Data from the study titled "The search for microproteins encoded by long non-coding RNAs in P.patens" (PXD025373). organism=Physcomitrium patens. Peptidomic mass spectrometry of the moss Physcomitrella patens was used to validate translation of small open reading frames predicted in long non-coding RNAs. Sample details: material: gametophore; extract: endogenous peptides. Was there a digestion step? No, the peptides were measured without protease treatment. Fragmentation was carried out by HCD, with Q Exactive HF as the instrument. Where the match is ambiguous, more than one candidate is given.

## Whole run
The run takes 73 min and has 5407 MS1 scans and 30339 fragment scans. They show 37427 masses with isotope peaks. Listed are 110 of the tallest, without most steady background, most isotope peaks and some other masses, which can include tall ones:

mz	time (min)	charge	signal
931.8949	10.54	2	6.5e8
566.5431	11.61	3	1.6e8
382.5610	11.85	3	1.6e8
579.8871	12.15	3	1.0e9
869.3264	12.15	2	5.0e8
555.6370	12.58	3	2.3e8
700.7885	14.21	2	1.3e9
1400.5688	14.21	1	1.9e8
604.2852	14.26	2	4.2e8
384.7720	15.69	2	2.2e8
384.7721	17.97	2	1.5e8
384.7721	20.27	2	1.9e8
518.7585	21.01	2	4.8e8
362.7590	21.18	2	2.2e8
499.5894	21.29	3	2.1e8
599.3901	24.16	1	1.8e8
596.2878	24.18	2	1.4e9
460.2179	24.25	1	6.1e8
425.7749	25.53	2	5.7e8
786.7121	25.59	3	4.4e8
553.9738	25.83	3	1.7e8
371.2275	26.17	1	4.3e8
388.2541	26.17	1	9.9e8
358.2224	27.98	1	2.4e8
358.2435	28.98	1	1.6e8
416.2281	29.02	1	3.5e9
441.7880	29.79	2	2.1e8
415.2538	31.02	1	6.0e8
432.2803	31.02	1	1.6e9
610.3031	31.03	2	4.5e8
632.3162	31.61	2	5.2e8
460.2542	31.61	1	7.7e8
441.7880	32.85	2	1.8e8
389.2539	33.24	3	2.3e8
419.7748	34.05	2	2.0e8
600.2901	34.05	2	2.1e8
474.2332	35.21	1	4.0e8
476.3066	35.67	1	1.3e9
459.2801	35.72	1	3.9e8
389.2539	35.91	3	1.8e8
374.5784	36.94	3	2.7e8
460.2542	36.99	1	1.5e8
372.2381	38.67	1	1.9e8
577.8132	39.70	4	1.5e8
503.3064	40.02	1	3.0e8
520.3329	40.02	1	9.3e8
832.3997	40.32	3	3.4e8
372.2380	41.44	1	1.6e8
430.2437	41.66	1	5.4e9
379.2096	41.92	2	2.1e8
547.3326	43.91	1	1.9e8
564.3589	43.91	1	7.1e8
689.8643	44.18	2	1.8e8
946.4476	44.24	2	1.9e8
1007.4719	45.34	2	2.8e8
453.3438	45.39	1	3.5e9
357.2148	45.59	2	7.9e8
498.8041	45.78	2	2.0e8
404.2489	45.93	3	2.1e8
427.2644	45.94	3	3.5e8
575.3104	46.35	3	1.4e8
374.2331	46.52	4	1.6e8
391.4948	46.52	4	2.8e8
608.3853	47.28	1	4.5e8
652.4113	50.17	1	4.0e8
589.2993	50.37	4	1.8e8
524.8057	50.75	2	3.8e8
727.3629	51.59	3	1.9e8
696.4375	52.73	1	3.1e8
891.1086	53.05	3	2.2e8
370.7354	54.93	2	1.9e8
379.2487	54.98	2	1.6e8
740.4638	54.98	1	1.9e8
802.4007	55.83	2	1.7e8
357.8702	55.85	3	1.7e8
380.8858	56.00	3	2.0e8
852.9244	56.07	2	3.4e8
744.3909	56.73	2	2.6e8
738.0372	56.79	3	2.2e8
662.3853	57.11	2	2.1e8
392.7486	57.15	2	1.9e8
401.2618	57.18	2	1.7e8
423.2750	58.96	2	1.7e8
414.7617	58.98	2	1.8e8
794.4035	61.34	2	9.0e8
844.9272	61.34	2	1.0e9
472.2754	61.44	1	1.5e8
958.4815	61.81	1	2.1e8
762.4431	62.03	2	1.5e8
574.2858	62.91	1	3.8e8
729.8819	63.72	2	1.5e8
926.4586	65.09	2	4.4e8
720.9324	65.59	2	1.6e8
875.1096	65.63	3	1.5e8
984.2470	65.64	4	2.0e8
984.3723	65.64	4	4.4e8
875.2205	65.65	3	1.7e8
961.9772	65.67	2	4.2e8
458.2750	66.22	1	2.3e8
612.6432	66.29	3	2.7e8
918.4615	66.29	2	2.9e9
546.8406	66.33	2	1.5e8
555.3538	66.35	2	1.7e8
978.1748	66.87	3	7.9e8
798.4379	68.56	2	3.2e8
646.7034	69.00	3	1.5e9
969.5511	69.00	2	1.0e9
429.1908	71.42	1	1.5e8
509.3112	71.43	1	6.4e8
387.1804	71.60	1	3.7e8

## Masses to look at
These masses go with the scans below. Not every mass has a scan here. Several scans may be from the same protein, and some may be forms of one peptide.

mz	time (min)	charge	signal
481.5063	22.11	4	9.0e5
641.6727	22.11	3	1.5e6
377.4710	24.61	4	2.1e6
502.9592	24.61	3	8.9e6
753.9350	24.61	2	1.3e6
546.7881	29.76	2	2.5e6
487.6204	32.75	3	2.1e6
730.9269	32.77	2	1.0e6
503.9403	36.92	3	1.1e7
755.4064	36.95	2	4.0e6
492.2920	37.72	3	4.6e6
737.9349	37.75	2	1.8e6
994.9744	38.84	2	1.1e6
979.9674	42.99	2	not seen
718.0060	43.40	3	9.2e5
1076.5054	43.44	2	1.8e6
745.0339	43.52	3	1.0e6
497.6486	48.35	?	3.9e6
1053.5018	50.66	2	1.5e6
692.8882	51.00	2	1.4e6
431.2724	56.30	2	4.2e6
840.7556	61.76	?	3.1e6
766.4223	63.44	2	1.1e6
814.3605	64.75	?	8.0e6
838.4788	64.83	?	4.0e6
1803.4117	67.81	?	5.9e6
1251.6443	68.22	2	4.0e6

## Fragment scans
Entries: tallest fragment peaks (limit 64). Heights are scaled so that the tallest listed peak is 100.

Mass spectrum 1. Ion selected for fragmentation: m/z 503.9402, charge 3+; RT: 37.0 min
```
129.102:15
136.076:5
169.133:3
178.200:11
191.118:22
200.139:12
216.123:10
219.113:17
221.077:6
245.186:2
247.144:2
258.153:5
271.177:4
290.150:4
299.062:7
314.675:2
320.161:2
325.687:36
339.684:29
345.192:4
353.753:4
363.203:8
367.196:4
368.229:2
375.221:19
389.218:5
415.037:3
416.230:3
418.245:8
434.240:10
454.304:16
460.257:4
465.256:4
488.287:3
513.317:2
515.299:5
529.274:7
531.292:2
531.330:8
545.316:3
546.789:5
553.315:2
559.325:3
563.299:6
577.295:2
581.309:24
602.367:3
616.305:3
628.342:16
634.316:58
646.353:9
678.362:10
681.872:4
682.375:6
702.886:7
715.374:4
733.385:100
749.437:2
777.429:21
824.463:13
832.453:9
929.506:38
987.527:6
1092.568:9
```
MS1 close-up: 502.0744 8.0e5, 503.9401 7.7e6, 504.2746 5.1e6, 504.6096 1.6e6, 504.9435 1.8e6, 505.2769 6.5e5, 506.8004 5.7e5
Fragment matches: y2 +DS = 221.077; y5 +RVT = 577.295; y6 +G = 634.316; y7 +V = 733.385; y7 2+ = 367.196; y8 +V = 832.453; y9 +P = 929.506; y9 2+ = 465.256; y10 +Y = 1092.568; y10 2+ = 546.789; y12 2+ +AK = 646.353; y13 2+ +A = 681.872; b2 +FA = 219.113; b3 +A = 290.150; b4 +K = 418.245; b5 +Y = 581.309; b6 +P = 678.362; b6 2+ = 339.684; b7 +V = 777.429; b7 2+ = 389.218; b10 2+ +VGR = 545.316; b13 2+ +VTD = 702.886; y6-H2O = 616.305; y7-H2O = 715.374; b5-H2O = 563.299; a2 = 191.118; a5 = 553.315; a7 = 749.437; AK internal = 200.139; AAK internal = 271.177; AKY internal = 363.203; AAKY internal = 434.240; AKYP internal = 460.257; KYPV internal = 488.287; Imm-Y = 136.076; y13 2+ iso1 = 682.375
First choice: FAAKYPVVGRVTDS
Conf.: 0.99
Protein: Cytochrome b5 heme-binding domain-containing protein (LOC112284784, A9SBU3)

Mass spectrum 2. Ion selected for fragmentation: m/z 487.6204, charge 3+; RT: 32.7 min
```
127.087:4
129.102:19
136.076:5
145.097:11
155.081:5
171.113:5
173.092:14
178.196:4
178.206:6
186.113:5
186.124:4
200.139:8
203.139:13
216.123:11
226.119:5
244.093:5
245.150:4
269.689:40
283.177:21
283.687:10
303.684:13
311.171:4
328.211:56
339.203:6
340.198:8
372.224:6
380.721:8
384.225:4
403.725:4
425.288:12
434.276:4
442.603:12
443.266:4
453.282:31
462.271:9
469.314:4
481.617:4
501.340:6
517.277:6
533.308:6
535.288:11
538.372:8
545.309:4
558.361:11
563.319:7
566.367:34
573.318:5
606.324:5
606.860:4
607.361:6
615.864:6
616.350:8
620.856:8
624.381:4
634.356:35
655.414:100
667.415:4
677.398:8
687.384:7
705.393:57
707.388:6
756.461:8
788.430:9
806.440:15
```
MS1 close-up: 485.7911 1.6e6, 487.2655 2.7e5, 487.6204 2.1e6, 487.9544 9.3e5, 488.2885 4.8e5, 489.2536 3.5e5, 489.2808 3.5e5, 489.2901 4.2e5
Fragment matches: y2 +LA = 203.139; y5 +KGI = 501.340; y6 +G = 558.361; y7 +P = 655.414; y7 2+ = 328.211; y8 +T = 756.461; b2 +AT = 173.092; b4 +AK = 372.224; b5 +Y = 535.288; b6 +V = 634.356; b7 +A = 705.393; b8 +T = 806.440; b8 2+ = 403.725; b12 2+ = 573.318; b2-H2O = 155.081; b3-H2O = 226.119; b5-H2O = 517.277; b6-H2O = 616.350; b7-H2O = 687.384; b8-H2O = 788.430; b13-H2O 2+ = 620.856; b14-H2O 2+ = 677.398; a2 = 145.097; prec-H2O 3+ = 481.617; VA internal = 171.113; GK internal = 186.124; AK internal = 200.139; PGK internal = 283.177; PGKG internal = 340.198; TPGK internal = 384.225; PGKGI internal = 453.282; AKYV internal = 462.271; PGKGIL internal = 566.367; Imm-Y = 136.076
First choice: ATAKYVATPGKGILA
Conf.: 0.99
Protein: Fructose-bisphosphate aldolase (LOC112292683, A9SQI1)

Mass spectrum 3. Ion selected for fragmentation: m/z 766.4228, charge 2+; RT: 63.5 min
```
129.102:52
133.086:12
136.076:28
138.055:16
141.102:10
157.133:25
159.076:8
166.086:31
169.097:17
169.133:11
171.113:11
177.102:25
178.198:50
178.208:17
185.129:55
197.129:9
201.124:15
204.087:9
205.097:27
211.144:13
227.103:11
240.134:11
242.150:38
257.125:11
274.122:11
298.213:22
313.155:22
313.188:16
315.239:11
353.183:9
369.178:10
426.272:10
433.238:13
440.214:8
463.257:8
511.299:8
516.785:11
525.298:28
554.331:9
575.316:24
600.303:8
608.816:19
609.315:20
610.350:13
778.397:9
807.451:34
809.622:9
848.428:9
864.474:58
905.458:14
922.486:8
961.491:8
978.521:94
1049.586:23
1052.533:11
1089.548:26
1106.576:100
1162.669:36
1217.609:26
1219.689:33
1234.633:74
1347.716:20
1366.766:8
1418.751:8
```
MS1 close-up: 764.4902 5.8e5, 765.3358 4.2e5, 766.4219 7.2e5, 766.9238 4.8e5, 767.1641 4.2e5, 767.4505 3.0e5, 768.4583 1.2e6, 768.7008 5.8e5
Fragment matches: y1 +F = 166.086; y2 +F = 313.155; y7 = 807.451; y8 +G = 864.474; y9 +N = 978.521; y10 +Q = 1106.576; y11 +Q = 1234.633; y12 +I = 1347.716; y13 +A = 1418.751; b2 +LA = 185.129; b3 +I = 298.213; b4 +Q = 426.272; b5 +Q = 554.331; b10 = 1049.586; b10 2+ = 525.298; b11 +I = 1162.669; b12 +G = 1219.689; b12 2+ = 610.350; b13 +F = 1366.766; y9-NH3 = 961.491; y10-NH3 = 1089.548; y11-NH3 = 1217.609; b10-NH3 2+ = 516.785; a2 = 157.133; IG internal = 171.113; GF-CO internal = 177.102; GF internal = 205.097; IQ internal = 242.150; QQ internal = 257.125; AIQ internal = 313.188
First choice: LAIQQNGPRAIGFF
Conf.: 0.99
Protein: Uncharacterized protein (LOC112276360, A0A2K1IH19)

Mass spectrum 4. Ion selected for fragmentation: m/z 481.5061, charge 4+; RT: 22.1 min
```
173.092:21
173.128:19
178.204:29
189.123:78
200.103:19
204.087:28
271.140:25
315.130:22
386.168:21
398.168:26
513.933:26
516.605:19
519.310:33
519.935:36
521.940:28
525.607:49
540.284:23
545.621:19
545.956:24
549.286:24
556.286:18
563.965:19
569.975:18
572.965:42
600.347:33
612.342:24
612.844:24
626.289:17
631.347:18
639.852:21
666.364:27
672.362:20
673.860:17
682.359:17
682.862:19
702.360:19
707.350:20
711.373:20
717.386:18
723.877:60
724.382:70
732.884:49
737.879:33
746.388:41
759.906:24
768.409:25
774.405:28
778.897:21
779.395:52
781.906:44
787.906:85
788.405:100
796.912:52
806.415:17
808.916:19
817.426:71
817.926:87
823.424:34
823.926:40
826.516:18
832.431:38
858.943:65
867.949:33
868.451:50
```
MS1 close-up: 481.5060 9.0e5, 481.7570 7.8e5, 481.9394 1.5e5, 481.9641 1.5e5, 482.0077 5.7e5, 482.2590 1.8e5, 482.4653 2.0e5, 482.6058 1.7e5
Fragment matches: y2 +LG = 189.123; b3 +AAQ = 271.140; b4 +D = 386.168; b7 +ALH = 707.350; b8 +V = 806.415; b14 2+ = 717.386; b15 2+ +E = 781.906; b16 2+ +A = 817.426; b17 2+ +T = 867.949; y16-H2O 2+ = 817.926; b8-H2O = 788.405; b16-NH3 2+ = 808.916; b17-H2O 2+ = 858.943; AQD internal = 315.130; b17 2+ iso1 = 868.451
First choice: AAQDALHVRAKANSEATLG
Conf.: 0.99
Protein: Fructose-bisphosphate aldolase (LOC112292683, A9SQI1)

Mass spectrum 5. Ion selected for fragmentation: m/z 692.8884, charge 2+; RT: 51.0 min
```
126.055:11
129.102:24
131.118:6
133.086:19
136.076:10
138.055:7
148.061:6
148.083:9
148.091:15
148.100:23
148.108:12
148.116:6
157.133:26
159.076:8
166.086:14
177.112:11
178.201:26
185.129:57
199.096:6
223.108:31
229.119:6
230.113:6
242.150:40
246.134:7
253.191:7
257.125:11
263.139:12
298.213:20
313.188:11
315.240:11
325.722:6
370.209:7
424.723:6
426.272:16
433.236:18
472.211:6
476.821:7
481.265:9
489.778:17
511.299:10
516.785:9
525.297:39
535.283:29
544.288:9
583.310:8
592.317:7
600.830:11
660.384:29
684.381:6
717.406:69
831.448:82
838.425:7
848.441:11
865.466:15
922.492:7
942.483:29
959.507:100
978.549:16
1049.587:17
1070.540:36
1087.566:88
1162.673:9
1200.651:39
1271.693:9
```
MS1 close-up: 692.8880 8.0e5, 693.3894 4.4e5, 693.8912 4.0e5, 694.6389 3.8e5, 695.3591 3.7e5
Compared with scan 3, the neutral mass is about 147.07 Da lighter. Shared peaks include scan 3's b2, b3, b4, b10, b10 2+, b11 and y1. Moved by the same mass: that scan's y7 to 660.384 (y6 here), y8 to 717.406 (y7 here), y9 to 831.448 (y8 here), y10 to 959.507 (y9 here), y11 to 1087.566 (y10 here).
Fragment matches: y1 +F = 166.086; y2 +G = 223.108; y6 = 660.384; y7 +G = 717.406; y8 +N = 831.448; y9 +Q = 959.507; y10 +Q = 1087.566; y10 2+ = 544.288; y11 +I = 1200.651; y11 2+ = 600.830; y12 +A = 1271.693; b2 +LA = 185.129; b3 +I = 298.213; b4 +Q = 426.272; b9 = 978.549; b9 2+ = 489.778; b10 +A = 1049.587; b10 2+ = 525.297; b11 +I = 1162.673; y9-NH3 = 942.483; y10-NH3 = 1070.540; y11-NH3 2+ = 592.317; b9-NH3 2+ = 481.265; b10-NH3 2+ = 516.785; a2 = 157.133; prec-NH3 2+ = 684.381; IQ internal = 242.150; QQ internal = 257.125; AIQ internal = 313.188; IQQ internal = 370.209
First choice: LAIQQNGPRAIGF
Conf.: 0.99
Protein: Uncharacterized protein (LOC112276360, A0A2K1IH19)

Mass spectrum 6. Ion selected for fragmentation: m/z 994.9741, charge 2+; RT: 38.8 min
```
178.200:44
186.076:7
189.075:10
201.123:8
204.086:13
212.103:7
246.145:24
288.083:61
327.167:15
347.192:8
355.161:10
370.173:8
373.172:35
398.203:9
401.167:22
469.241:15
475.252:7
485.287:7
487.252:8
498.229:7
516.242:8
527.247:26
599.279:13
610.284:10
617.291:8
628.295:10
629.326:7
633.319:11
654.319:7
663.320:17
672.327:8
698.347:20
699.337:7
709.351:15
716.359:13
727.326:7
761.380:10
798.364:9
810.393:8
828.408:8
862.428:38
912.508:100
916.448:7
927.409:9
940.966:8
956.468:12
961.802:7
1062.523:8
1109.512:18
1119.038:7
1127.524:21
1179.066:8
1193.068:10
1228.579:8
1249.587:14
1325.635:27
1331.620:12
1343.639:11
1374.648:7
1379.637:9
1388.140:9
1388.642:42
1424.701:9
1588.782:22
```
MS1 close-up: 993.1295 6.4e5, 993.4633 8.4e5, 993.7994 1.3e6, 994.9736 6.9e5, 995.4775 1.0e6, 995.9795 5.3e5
Fragment matches: y2 +VQ = 246.145; y3 +T = 347.192; y4 +Q = 475.252; y6 +GT = 633.319; y7 +Q = 761.380; y8 +T = 862.428; y15 = 1588.782; b3 +GDD = 288.083; b4 +I = 401.167; b7 +PTQ = 727.326; b8 +A = 798.364; b9 +E = 927.409; b11 +TV = 1127.524; b12 +T = 1228.579; b11-H2O = 1109.512; a4 = 373.172; PTQ internal = 327.167; PTQA internal = 398.203; PTQAE internal = 527.247; PTQAET internal = 628.295
First choice: GDDIPTQAETVTQGTQTVQ
Conf.: 0.99
Protein: a variant or close relative of Uncharacterized protein (LOC112276360, A0A2K1IH19)

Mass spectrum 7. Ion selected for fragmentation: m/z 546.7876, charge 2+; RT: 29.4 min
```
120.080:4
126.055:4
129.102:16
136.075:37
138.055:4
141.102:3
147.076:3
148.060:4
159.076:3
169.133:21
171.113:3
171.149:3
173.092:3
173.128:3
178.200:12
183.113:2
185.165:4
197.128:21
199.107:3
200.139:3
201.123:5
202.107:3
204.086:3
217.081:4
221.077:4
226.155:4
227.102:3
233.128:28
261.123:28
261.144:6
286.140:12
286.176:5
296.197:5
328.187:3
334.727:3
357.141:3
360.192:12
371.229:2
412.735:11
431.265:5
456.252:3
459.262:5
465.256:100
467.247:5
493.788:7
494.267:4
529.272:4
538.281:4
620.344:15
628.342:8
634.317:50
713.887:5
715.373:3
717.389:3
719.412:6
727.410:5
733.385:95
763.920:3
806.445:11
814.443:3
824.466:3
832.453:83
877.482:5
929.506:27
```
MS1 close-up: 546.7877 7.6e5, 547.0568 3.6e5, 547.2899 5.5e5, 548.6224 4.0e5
Compared with scan 1, this peptide measures about 417.24 Da lighter. Shared peaks include scan 1's y2, y6, y7, y8, y9 and y9 2+. Moved by the same mass, divided by the ion's charge: that scan's b6 to 261.123 (b2 here), b7 to 360.192 (b3 here), b13 2+ to 494.267 (b9 2+ here).
Fragment matches: y2 +DS = 221.077; y6 = 634.317; y7 +V = 733.385; y8 +V = 832.453; y9 +P = 929.506; y9 2+ = 465.256; b2 +YP = 261.123; b3 +V = 360.192; b4 +V = 459.262; b9 2+ = 494.267; y7-H2O = 715.373; y8-H2O = 814.443; y9-H2O 2+ = 456.252; a2 = 233.128; a4 = 431.265; PV-CO internal = 169.133; VT-CO internal = 173.128; VT-H2O internal = 183.113; PV internal = 197.128; VT internal = 201.123; TD internal = 217.081; PVV internal = 296.197; Imm-Y = 136.075
First choice: YPVVGRVTDS
Conf.: 0.95
Protein: Cytochrome b5 heme-binding domain-containing protein (LOC112284784, A9SBU3)

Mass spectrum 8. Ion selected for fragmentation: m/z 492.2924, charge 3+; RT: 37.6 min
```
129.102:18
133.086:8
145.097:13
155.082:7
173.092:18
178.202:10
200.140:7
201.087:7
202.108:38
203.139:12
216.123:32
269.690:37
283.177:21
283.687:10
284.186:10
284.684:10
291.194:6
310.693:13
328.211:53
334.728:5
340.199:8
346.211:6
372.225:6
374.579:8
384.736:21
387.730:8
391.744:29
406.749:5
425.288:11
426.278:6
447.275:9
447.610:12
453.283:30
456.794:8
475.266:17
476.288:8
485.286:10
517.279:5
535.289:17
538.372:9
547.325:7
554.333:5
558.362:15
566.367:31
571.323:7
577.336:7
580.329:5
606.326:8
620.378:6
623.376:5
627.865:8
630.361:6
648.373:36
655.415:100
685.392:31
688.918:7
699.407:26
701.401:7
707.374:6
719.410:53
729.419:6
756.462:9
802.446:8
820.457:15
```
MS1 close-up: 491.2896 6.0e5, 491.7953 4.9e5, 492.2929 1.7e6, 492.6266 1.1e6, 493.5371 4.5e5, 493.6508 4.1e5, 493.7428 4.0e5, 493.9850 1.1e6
Fragment matches: y2 +LA = 203.139; y6 = 558.362; y7 +P = 655.415; y7 2+ = 328.211; y8 +T = 756.462; b2 +AT = 173.092; b4 +AK = 372.225; b5 +Y = 535.289; b6 +I = 648.373; b7 +A = 719.410; b8 +T = 820.457; b12 2+ = 580.329; b2-H2O = 155.082; b5-H2O = 517.279; b6-H2O = 630.361; b7-H2O = 701.401; b8-H2O = 802.446; b12-H2O 2+ = 571.323; b13-H2O 2+ = 627.865; a2 = 145.097; a6 = 620.378; AK internal = 200.140; PGK internal = 283.177; PGKG internal = 340.199; PGKGI internal = 453.283; AKYI internal = 476.288; PGKGIL internal = 566.367
First choice: ATAKYIATPGKGILA
Conf.: 0.99
Protein: a variant or close relative of Fructose-bisphosphate aldolase (LOC112292683, A9SQI1)

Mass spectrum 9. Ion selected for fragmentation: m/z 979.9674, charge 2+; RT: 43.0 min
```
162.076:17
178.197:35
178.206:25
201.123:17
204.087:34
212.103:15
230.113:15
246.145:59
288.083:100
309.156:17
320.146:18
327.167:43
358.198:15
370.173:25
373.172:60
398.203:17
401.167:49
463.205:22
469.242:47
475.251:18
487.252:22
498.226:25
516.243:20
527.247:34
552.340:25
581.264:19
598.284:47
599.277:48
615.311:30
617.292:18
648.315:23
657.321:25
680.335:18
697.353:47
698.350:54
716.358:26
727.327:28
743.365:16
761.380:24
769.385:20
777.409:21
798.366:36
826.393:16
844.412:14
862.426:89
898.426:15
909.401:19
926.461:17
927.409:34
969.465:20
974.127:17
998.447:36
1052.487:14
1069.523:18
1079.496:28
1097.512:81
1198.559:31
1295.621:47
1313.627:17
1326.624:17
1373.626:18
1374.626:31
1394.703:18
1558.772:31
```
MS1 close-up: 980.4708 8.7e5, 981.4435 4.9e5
Fragment matches: y2 +VQ = 246.145; y4 +QT = 475.251; y7 +QGT = 761.380; y8 +T = 862.426; y15 = 1558.772; b3 +GDD = 288.083; b4 +L = 401.167; b7 +PTQ = 727.327; b8 +A = 798.366; b9 +E = 927.409; b10 +A = 998.447; b11 +V = 1097.512; b12 +T = 1198.559; b13 +Q = 1326.624; y6-H2O = 615.311; y7-H2O = 743.365; y8-H2O = 844.412; b9-H2O = 909.401; b11-H2O = 1079.496; a4 = 373.172; a11 = 1069.523; VT internal = 201.123; TQ-H2O internal = 212.103; TQ internal = 230.113; PTQ-H2O internal = 309.156; PTQ internal = 327.167; PTQA internal = 398.203; PTQAE internal = 527.247; PTQAEA internal = 598.284
First choice: GDDLPTQAEAVTQGTQTVQ
Conf.: 0.99
Protein: Uncharacterized protein (LOC112276360, A0A2K1IH19)

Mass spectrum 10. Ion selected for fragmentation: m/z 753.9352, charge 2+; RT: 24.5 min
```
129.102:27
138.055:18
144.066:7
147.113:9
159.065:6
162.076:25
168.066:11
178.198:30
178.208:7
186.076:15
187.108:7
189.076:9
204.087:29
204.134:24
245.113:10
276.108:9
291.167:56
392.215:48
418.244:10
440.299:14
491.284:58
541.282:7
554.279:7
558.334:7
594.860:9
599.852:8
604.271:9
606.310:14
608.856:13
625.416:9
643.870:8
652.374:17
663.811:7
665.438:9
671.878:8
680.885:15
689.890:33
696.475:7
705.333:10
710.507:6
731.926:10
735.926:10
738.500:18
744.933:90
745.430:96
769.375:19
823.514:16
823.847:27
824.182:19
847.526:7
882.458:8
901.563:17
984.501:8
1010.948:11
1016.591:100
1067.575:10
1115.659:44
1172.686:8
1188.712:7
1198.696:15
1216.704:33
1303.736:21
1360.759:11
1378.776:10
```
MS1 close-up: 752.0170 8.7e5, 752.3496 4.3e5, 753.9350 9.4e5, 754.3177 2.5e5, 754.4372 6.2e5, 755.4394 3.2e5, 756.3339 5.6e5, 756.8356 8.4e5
Fragment matches: y1 +K = 147.113; y2 +G = 204.134; y3 +S = 291.167; y4 +T = 392.215; y5 +V = 491.284; y6 +D = 606.310; y7 +Y = 769.375; y8 +I = 882.458; y10 +GK = 1067.575; b4 = 440.299; b6 +GK = 625.416; b7 +I = 738.500; b8 +Y = 901.563; b9 +D = 1016.591; b10 +V = 1115.659; b10 2+ = 558.334; b11 +T = 1216.704; b11 2+ = 608.856; b12 +S = 1303.736; b12 2+ = 652.374; b13 +G = 1360.759; b13 2+ = 680.885; y1-H2O = 129.102; y2-NH3 = 187.108; b11-H2O = 1198.696; b11-H2O 2+ = 599.852; b13-H2O 2+ = 671.878; a7 = 710.507; a11 = 1188.712; prec-H2O 2+ = 744.933; prec-NH3 2+ = 745.430
First choice: VAIRGKIYDVTSGK
Conf.: 0.99
Protein: Cytochrome b5 heme-binding domain-containing protein (LOC112284784, A9SBU3)

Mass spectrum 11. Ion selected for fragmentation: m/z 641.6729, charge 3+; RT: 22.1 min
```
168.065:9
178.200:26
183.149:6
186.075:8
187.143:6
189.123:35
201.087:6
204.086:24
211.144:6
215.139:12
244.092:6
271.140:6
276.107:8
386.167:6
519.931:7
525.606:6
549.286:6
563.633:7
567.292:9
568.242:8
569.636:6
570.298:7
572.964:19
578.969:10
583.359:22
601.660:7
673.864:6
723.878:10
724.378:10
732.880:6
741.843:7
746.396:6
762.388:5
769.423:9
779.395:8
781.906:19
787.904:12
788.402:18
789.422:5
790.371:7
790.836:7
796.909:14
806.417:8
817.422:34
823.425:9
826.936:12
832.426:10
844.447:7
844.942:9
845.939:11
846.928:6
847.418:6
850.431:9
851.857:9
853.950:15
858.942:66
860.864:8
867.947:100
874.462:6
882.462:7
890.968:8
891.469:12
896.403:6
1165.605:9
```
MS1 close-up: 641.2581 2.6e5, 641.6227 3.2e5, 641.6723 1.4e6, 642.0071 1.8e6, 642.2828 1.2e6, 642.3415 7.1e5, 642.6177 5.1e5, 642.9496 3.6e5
The same neutral mass as scan 4, in a different charge state and at about the same time. Recurring here: scan 4's b3, b4, b8, b15 2+, b16 2+, b17 2+ and y2.
Fragment matches: y2 +LG = 189.123; y15 2+ = 769.423; y16 2+ +D = 826.936; y17 2+ +Q = 890.968; b3 +AAQ = 271.140; b4 +D = 386.167; b8 = 806.417; b13 2+ = 673.864; b15 2+ +SE = 781.906; b16 2+ +A = 817.422; b17 2+ +T = 867.947; y17-NH3 2+ = 882.462; b8-H2O = 788.402; b17-H2O 2+ = 858.942; TL-CO internal = 187.143; EA internal = 201.087; TL internal = 215.139; QD internal = 244.092; y17 2+ iso1 = 891.469
First choice: AAQDALHVRAKANSEATLG
Conf.: 0.99
Protein: Fructose-bisphosphate aldolase (LOC112292683, A9SQI1)

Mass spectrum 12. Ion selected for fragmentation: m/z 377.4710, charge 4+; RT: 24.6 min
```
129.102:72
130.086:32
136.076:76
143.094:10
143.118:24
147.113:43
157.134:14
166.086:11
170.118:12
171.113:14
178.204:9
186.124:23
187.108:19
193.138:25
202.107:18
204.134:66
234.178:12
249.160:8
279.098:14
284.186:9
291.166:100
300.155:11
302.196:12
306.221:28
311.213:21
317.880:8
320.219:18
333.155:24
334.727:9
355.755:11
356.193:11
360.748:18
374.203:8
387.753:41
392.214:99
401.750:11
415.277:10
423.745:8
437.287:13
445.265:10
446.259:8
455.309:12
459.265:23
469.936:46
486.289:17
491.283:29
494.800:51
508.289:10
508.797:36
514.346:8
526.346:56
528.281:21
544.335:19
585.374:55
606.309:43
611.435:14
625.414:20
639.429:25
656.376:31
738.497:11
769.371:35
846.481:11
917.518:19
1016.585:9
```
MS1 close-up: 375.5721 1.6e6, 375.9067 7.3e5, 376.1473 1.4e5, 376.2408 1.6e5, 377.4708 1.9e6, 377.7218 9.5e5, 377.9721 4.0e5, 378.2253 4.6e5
The same neutral mass as scan 10, at another charge and at about the same time. Recurring here: scan 10's b9, y1, y2, y3, y4, y5, y6 and y7.
Fragment matches: y1 +K = 147.113; y2 +G = 204.134; y3 +S = 291.166; y4 +T = 392.214; y5 +V = 491.283; y6 +D = 606.309; y7 +Y = 769.371; y12 3+ = 446.259; y13 3+ +A = 469.936; b2 +VA = 171.113; b5 2+ +IRG = 249.160; b6 +K = 625.414; b7 +I = 738.497; b9 +YD = 1016.585; b9 2+ = 508.797; y1-H2O = 129.102; y1-NH3 = 130.086; y2-H2O = 186.124; y2-NH3 = 187.108; y4-H2O = 374.203; b7-H2O 2+ = 360.748; a2 = 143.118; YD internal = 279.098; IRGK internal = 455.309; Imm-Y = 136.076
First choice: VAIRGKIYDVTSGK
Conf.: 0.99
Protein: Cytochrome b5 heme-binding domain-containing protein (LOC112284784, A9SBU3)

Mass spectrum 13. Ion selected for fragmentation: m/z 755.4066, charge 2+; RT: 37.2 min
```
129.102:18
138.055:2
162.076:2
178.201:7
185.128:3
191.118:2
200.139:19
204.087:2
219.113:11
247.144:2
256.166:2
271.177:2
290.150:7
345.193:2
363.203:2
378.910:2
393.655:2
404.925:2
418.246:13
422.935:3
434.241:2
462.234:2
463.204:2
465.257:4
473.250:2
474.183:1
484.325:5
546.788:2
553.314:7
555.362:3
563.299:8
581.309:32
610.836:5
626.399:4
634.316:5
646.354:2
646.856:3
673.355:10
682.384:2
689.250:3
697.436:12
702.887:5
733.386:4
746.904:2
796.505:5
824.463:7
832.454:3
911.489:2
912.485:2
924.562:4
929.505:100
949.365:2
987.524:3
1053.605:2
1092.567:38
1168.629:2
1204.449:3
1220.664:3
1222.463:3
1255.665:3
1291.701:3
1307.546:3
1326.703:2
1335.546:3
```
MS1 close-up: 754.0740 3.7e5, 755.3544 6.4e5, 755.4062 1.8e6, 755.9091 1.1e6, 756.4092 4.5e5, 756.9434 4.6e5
Same neutral mass as scan 1, in a different charge state and at about the same time. Shared peaks include that scan's y6, y7, y8, y9, y9 2+, y10, y10 2+ and y12 2+.
Fragment matches: y6 = 634.316; y7 +V = 733.386; y8 +V = 832.454; y9 +P = 929.505; y9 2+ = 465.257; y10 +Y = 1092.567; y10 2+ = 546.788; y11 +K = 1220.664; y11 2+ = 610.836; y12 +A = 1291.701; y12 2+ = 646.354; b2 +FA = 219.113; b3 +A = 290.150; b4 +K = 418.246; b5 +Y = 581.309; b13 2+ = 702.887; y9-H2O = 911.489; y9-NH3 = 912.485; y13-NH3 2+ = 673.355; b5-H2O = 563.299; a2 = 191.118; a5 = 553.314; AK internal = 200.139; VVG internal = 256.166; AAK internal = 271.177; AKY internal = 363.203; AAKY internal = 434.241; y12 2+ iso1 = 646.856
First choice: FAAKYPVVGRVTDS
Conf.: 0.99
Protein: Cytochrome b5 heme-binding domain-containing protein (LOC112284784, A9SBU3)

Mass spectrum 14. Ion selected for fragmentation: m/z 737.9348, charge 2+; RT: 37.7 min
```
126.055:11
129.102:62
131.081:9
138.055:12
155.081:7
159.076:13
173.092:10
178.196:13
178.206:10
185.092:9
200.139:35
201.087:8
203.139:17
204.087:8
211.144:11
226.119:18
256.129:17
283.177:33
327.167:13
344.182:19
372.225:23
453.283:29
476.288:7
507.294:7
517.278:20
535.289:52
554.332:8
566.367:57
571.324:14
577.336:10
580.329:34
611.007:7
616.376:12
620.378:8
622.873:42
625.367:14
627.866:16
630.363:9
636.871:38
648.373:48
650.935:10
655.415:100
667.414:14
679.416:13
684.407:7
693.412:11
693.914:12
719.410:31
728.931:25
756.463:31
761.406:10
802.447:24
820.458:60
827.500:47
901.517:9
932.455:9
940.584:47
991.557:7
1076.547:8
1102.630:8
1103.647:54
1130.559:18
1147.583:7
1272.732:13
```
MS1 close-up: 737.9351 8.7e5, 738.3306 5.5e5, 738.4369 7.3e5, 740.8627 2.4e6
Same neutral mass as scan 8, in a different charge state and at about the same time. The peaks in common include scan 8's b5, b6, b7, b8, b12 2+, y2, y7 and y8.
Fragment matches: y2 +LA = 203.139; y7 = 655.415; y8 +T = 756.463; y9 +A = 827.500; y10 +I = 940.584; y11 +Y = 1103.647; y12 2+ +K = 616.376; b2 +AT = 173.092; b4 +AK = 372.225; b5 +Y = 535.289; b6 +I = 648.373; b7 +A = 719.410; b8 +T = 820.458; b11 +PGK = 1102.630; b12 2+ +G = 580.329; b13 +I = 1272.732; b13 2+ = 636.871; b14 2+ +L = 693.412; b2-H2O = 155.081; b3-H2O = 226.119; b5-H2O = 517.278; b6-H2O = 630.363; b8-H2O = 802.447; b12-H2O 2+ = 571.324; b13-H2O 2+ = 627.866; b14-H2O 2+ = 684.407; a5 = 507.294; a6 = 620.378; prec-H2O 2+ = 728.931; AK internal = 200.139; TPG internal = 256.129; PGK internal = 283.177; ATPG internal = 327.167; PGKGI internal = 453.283; AKYI internal = 476.288; PGKGIL internal = 566.367; b14 2+ iso1 = 693.914
First choice: ATAKYIATPGKGILA
Conf.: 0.99
Protein: a variant or close relative of Fructose-bisphosphate aldolase (LOC112292683, A9SQI1)

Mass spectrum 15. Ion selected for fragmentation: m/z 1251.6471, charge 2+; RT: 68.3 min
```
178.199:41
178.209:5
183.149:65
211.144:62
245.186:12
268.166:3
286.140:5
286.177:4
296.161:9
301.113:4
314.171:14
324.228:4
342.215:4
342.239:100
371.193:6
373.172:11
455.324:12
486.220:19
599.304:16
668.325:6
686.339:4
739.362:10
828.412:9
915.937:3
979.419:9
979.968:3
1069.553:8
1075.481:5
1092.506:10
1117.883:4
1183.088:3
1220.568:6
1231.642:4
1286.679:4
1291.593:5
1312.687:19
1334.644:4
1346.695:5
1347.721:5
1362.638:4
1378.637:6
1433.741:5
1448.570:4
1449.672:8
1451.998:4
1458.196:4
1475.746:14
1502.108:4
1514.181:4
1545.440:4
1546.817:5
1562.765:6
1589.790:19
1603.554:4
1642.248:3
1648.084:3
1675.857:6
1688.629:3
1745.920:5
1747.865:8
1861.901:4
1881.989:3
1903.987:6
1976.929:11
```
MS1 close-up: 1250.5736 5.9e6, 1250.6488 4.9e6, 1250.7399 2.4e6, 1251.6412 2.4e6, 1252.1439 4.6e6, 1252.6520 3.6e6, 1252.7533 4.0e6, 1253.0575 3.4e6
Fragment matches: y2 +IL = 245.186; y3 +P = 342.239; y4 +L = 455.324; y13 = 1433.741; y14 +L = 1546.817; y16 +AQ = 1745.920; y18 +SA = 1903.987; b3 +[Acetyl]-ASI = 314.171; b4 +G = 371.193; b5 +D = 486.220; b6 +I = 599.304; b7 +S = 686.339; b9 +AA = 828.412; b11 +QL = 1069.553; b13 +SR = 1312.687; b14 +Y = 1475.746; b15 +N = 1589.790; b17 +GT = 1747.865; b18 +N = 1861.901; b19 +D = 1976.929; y3-H2O = 324.228; b3-H2O = 296.161; b7-H2O = 668.325; b8-H2O = 739.362; b19-H2O 2+ = 979.968; a3 = 286.177; LP-CO internal = 183.149; LP internal = 211.144; IGD internal = 286.140; NDA internal = 301.113; SIGD internal = 373.172
First choice: [Acetyl]-ASIGDISAAQLSRYNGTNDALPIL
Conf.: 0.99
Protein: Cytochrome b5 heme-binding domain-containing protein (LOC112284784, A9SBU3)

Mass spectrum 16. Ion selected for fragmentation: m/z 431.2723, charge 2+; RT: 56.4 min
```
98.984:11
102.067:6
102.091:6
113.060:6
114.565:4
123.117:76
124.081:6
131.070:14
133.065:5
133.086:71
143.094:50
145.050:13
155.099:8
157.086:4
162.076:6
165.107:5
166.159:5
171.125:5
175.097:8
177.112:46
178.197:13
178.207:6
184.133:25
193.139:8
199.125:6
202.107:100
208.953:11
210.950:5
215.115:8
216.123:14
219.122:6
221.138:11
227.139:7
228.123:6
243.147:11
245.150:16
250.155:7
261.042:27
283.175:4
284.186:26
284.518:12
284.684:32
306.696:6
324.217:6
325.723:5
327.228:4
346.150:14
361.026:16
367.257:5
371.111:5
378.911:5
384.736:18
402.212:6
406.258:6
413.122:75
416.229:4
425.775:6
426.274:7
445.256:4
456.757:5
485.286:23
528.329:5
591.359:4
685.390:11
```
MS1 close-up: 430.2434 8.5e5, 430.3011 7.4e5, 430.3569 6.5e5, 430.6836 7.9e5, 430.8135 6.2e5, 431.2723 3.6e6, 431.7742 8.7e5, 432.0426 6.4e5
Fragment matches: -
First choice: unidentified

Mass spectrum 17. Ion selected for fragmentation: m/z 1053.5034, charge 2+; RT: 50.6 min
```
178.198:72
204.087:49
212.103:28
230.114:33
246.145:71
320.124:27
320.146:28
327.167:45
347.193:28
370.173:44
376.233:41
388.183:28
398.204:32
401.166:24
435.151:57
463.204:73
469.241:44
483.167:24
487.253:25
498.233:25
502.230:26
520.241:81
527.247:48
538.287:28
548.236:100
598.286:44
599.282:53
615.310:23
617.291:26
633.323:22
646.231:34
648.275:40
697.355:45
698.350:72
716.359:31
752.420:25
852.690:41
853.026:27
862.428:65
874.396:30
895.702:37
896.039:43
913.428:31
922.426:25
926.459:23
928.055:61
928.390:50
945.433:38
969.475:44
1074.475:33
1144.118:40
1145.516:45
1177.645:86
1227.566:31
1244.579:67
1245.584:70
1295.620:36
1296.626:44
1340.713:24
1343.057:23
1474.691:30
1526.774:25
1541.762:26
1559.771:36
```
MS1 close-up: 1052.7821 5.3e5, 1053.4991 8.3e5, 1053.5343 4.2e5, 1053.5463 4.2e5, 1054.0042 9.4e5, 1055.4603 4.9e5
Relative to scan 9, this peptide measures about 147.07 Da heavier. The peaks in common include that scan's y2 and y8. Moved by the same mass: scan 9's b3 to 435.151 (b4 here), b4 to 548.236 (b5 here), b7 to 874.396 (b8 here), b8 to 945.433 (b9 here), b9 to 1074.475 (b10 here).
Fragment matches: y2 +VQ = 246.145; y3 +T = 347.193; y6 +GTQ = 633.323; y8 +TQ = 862.428; b3 +FGD = 320.124; b4 +D = 435.151; b5 +L = 548.236; b8 +PTQ = 874.396; b9 +A = 945.433; b10 +E = 1074.475; b11 +A = 1145.516; b12 +V = 1244.579; y6-H2O = 615.310; b12-NH3 = 1227.566; a5 = 520.241; PTQ internal = 327.167; TQGT internal = 388.183; PTQA internal = 398.204; GDDL internal = 401.166; PTQAE internal = 527.247; PTQAEA internal = 598.286; b12 iso1 = 1245.584
First choice: FGDDLPTQAEAVTQGTQTVQ
Conf.: 0.99
Protein: Uncharacterized protein (LOC112276360, A0A2K1IH19)

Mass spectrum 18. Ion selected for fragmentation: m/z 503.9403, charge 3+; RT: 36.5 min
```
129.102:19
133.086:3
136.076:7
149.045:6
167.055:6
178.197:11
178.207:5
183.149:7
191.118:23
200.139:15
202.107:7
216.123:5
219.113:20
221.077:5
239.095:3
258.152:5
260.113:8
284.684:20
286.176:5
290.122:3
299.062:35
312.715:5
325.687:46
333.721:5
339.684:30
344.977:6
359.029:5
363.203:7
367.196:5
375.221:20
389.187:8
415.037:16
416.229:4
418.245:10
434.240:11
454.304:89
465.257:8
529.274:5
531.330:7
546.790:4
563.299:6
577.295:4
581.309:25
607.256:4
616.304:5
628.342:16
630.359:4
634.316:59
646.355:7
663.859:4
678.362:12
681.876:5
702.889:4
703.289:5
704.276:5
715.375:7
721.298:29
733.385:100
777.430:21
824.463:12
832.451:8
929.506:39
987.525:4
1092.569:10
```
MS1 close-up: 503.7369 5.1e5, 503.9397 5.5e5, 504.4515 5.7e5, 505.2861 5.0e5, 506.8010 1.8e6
The same precursor as scan 1. Shared peaks include scan 1's y7 2+, y8, y9, y9 2+, y10, y10 2+, y12 2+ and y13 2+.
Fragment matches: y2 +DS = 221.077; y5 +RVT = 577.295; y6 +G = 634.316; y7 +V = 733.385; y7 2+ = 367.196; y8 +V = 832.451; y9 +P = 929.506; y9 2+ = 465.257; y10 +Y = 1092.569; y10 2+ = 546.790; y12 2+ +AK = 646.355; y13 2+ +A = 681.876; b2 +FA = 219.113; b4 +AK = 418.245; b5 +Y = 581.309; b6 +P = 678.362; b6 2+ = 339.684; b7 +V = 777.430; b13 2+ = 702.889; y6-H2O = 616.304; y7-H2O = 715.375; b5-H2O = 563.299; a2 = 191.118; AK internal = 200.139; AKY internal = 363.203; AAKY internal = 434.240; Imm-Y = 136.076
First choice: FAAKYPVVGRVTDS
Conf.: 0.99
Protein: Cytochrome b5 heme-binding domain-containing protein (LOC112284784, A9SBU3)

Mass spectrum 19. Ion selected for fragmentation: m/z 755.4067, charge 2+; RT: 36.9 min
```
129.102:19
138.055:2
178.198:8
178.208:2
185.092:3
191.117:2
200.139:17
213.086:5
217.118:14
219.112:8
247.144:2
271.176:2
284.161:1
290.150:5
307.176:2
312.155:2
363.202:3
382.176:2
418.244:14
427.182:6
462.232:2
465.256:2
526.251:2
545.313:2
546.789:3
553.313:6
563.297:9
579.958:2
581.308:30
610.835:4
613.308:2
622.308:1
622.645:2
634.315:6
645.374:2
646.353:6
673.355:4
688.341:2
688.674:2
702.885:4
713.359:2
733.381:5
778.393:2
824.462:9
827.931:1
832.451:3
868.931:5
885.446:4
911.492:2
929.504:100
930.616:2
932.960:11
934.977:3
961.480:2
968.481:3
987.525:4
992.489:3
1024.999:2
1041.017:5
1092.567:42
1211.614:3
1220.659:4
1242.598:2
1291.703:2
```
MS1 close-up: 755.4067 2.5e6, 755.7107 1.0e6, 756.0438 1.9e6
The same neutral mass as scan 1, at another charge and at about the same time. Recurring here: scan 1's y6, y7, y8, y9, y9 2+, y10, y10 2+ and y12 2+.
Fragment matches: y6 = 634.315; y7 +V = 733.381; y8 +V = 832.451; y9 +P = 929.504; y9 2+ = 465.256; y10 +Y = 1092.567; y10 2+ = 546.789; y11 +K = 1220.659; y11 2+ = 610.835; y12 +A = 1291.703; y12 2+ = 646.353; b2 +FA = 219.112; b3 +A = 290.150; b4 +K = 418.244; b5 +Y = 581.308; b10 2+ = 545.313; b12 2+ +VT = 645.374; b13 2+ +D = 702.885; y9-H2O = 911.492; y13-NH3 2+ = 673.355; b5-H2O = 563.297; a2 = 191.117; a5 = 553.313; AK internal = 200.139; AAK internal = 271.176; AKY internal = 363.202
First choice: FAAKYPVVGRVTDS
Conf.: 0.99
Protein: Cytochrome b5 heme-binding domain-containing protein (LOC112284784, A9SBU3)

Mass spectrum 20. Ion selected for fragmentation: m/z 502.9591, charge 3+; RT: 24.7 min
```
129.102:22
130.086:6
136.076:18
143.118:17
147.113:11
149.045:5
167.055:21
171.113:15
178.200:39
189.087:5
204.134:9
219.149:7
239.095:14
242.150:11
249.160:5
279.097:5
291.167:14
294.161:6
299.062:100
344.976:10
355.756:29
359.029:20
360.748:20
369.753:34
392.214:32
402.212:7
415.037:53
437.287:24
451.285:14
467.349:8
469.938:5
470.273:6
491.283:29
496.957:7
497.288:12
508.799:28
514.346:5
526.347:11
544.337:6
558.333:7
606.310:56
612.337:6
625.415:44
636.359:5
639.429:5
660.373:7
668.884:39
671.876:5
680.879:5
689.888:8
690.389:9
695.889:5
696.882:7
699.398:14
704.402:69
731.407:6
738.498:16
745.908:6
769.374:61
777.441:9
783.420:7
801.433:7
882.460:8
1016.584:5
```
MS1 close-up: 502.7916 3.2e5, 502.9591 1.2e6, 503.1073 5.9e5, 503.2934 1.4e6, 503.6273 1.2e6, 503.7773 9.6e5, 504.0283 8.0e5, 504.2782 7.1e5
Same neutral mass as scan 10, in a different charge state and at about the same time. The peaks in common include that scan's y1, y2, y3, y4, y5, y6, y7 and y8.
Fragment matches: y1 +K = 147.113; y2 +G = 204.134; y3 +S = 291.167; y4 +T = 392.214; y5 +V = 491.283; y6 +D = 606.310; y7 +Y = 769.374; y8 +I = 882.460; y11 2+ +RGK = 612.337; y12 2+ +I = 668.884; y13 2+ +A = 704.402; y13 3+ = 469.938; b2 +VA = 171.113; b6 = 625.415; b7 +I = 738.498; b7 2+ = 369.753; b8 2+ +Y = 451.285; b9 +D = 1016.584; b9 2+ = 508.799; b10 2+ +V = 558.333; b13 2+ +TSG = 680.879; y1-H2O = 129.102; y1-NH3 = 130.086; y12-NH3 2+ = 660.373; y13-NH3 2+ = 695.889; b7-H2O 2+ = 360.748; b13-H2O 2+ = 671.876; a2 = 143.118; prec-H2O 3+ = 496.957; prec-NH3 3+ = 497.288; TS internal = 189.087; YD internal = 279.097; Imm-Y = 136.076; y13 3+ iso1 = 470.273
First choice: VAIRGKIYDVTSGK
Conf.: 0.99
Protein: Cytochrome b5 heme-binding domain-containing protein (LOC112284784, A9SBU3)

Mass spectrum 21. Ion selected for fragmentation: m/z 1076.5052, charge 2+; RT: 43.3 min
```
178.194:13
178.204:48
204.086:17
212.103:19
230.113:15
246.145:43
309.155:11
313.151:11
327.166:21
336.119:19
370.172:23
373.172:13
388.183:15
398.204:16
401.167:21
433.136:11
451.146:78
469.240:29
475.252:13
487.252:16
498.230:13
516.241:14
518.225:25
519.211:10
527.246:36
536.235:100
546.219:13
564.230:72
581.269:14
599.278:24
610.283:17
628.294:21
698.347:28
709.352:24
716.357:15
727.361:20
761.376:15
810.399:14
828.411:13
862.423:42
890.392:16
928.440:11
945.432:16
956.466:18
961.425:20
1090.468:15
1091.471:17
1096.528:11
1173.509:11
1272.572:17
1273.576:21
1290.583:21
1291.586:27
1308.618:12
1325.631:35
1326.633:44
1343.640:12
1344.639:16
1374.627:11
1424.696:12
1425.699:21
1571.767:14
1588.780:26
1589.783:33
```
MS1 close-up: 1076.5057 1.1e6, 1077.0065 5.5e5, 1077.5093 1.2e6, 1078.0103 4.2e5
Compared with scan 6, the neutral mass is about 163.06 Da heavier. Shared peaks include that scan's y2, y4, y7, y8 and y15. Shifted by that mass: scan 6's b3 to 451.146 (b4 here), b4 to 564.230 (b5 here), b7 to 890.392 (b8 here), b8 to 961.425 (b9 here), b9 to 1090.468 (b10 here).
Fragment matches: y2 +VQ = 246.145; y4 +QT = 475.252; y7 +QGT = 761.376; y8 +T = 862.423; y15 = 1588.780; b3 +YGD = 336.119; b4 +D = 451.146; b5 +I = 564.230; b8 +PTQ = 890.392; b9 +A = 961.425; b10 +E = 1090.468; b12 +TV = 1290.583; y15-NH3 = 1571.767; b4-H2O = 433.136; b5-H2O = 546.219; b11-H2O = 1173.509; b12-H2O = 1272.572; a5 = 536.235; PTQ-H2O internal = 309.155; PTQ internal = 327.166; TQGT internal = 388.183; PTQA internal = 398.204; GDDI internal = 401.167; PTQAE internal = 527.246; PTQAET internal = 628.294; b10 iso1 = 1091.471; b12-H2O iso1 = 1273.576; b12 iso1 = 1291.586; y15 iso1 = 1589.783
First choice: YGDDIPTQAETVTQGTQTVQ
Conf.: 0.99
Protein: a variant or close relative of Uncharacterized protein (LOC112276360, A0A2K1IH19)

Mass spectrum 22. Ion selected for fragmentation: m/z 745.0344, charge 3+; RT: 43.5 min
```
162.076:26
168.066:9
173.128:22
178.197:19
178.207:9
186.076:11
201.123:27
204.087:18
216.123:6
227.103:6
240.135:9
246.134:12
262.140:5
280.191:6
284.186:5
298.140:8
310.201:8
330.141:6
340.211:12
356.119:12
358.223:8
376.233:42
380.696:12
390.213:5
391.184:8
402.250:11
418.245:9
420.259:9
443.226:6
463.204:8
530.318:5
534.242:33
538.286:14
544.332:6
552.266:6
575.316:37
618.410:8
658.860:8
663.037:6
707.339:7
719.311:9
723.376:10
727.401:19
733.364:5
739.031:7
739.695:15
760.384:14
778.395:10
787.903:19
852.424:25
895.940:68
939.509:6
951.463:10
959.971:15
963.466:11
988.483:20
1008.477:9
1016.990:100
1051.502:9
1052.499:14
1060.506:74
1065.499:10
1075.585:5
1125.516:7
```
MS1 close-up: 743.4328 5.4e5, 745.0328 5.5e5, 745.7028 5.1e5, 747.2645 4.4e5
Fragment matches: y12 2+ = 658.860; y13 2+ +E = 723.376; y14 2+ +E = 787.903; y15 2+ +E = 852.424; y16 2+ +S = 895.940; y17 2+ +Q = 959.971; y18 2+ +G = 988.483; y19 2+ +G = 1016.990; y20 2+ +S = 1060.506; y20 3+ = 707.339; b2 +LS = 201.123; b5 +GGQ = 443.226; y17-NH3 2+ = 951.463; y19-NH3 2+ = 1008.477; y20-H2O 2+ = 1051.502; b3-H2O = 240.135; a2 = 173.128; prec-H2O 3+ = 739.031; SGGQ internal = 330.141
First choice: LSGGQSEEEATRNLNAMNALK
Conf.: 0.90
Protein: Fructose-bisphosphate aldolase (LOC112292683, A9SQI1)

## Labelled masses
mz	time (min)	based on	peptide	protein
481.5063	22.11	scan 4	AAQDALHVRAKANSEATLG	Fructose-bisphosphate aldolase (A9SQI1)
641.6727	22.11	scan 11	AAQDALHVRAKANSEATLG	Fructose-bisphosphate aldolase (A9SQI1)
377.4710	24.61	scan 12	VAIRGKIYDVTSGK	Cytochrome b5 heme-binding domain-containing protein (A9SBU3)
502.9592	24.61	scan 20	VAIRGKIYDVTSGK	Cytochrome b5 heme-binding domain-containing protein (A9SBU3)
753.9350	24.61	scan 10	VAIRGKIYDVTSGK	Cytochrome b5 heme-binding domain-containing protein (A9SBU3)
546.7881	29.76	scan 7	YPVVGRVTDS	Cytochrome b5 heme-binding domain-containing protein (A9SBU3)
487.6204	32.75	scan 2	ATAKYVATPGKGILA	Fructose-bisphosphate aldolase (A9SQI1)
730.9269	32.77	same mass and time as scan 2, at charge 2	ATAKYVATPGKGILA	Fructose-bisphosphate aldolase (A9SQI1)
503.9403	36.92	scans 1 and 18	FAAKYPVVGRVTDS	Cytochrome b5 heme-binding domain-containing protein (A9SBU3)
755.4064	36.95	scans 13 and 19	FAAKYPVVGRVTDS	Cytochrome b5 heme-binding domain-containing protein (A9SBU3)
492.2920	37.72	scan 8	ATAKYIATPGKGILA	a variant or close relative of Fructose-bisphosphate aldolase (A9SQI1)
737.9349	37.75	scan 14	ATAKYIATPGKGILA	a variant or close relative of Fructose-bisphosphate aldolase (A9SQI1)
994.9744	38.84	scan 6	GDDIPTQAETVTQGTQTVQ	a variant or close relative of Uncharacterized protein (A0A2K1IH19)
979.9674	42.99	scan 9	GDDLPTQAEAVTQGTQTVQ	Uncharacterized protein (A0A2K1IH19)
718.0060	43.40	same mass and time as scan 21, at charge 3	YGDDIPTQAETVTQGTQTVQ	a variant or close relative of Uncharacterized protein (A0A2K1IH19)
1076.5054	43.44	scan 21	YGDDIPTQAETVTQGTQTVQ	a variant or close relative of Uncharacterized protein (A0A2K1IH19)
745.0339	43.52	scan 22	LSGGQSEEEATRNLNAMNALK	Fructose-bisphosphate aldolase (A9SQI1)
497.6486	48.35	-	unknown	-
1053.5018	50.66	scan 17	FGDDLPTQAEAVTQGTQTVQ	Uncharacterized protein (A0A2K1IH19)
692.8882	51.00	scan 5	LAIQQNGPRAIGF	Uncharacterized protein (A0A2K1IH19)
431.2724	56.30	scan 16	unknown	-
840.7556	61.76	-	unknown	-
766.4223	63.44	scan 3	LAIQQNGPRAIGFF	Uncharacterized protein (A0A2K1IH19)
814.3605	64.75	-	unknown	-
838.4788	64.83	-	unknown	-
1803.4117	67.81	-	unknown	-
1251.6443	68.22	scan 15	[Acetyl]-ASIGDISAAQLSRYNGTNDALPIL	Cytochrome b5 heme-binding domain-containing protein (A9SBU3)

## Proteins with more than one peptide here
- Scans 1, 7, 10, 12, 13, 15, 18, 19 and 20: 4 peptides of Cytochrome b5 heme-binding domain-containing protein (LOC112284784, A9SBU3). These scans cover residues 2-39 and 92-105 of its 105 residues.
- Scans 2, 4, 8, 11, 14 and 22: 4 peptides of Fructose-bisphosphate aldolase (LOC112292683, A9SQI1) or of its close relatives.
- Scans 3, 5, 6, 9, 17 and 21: 6 peptides of Uncharacterized protein (LOC112276360, A0A2K1IH19) or of its close relatives.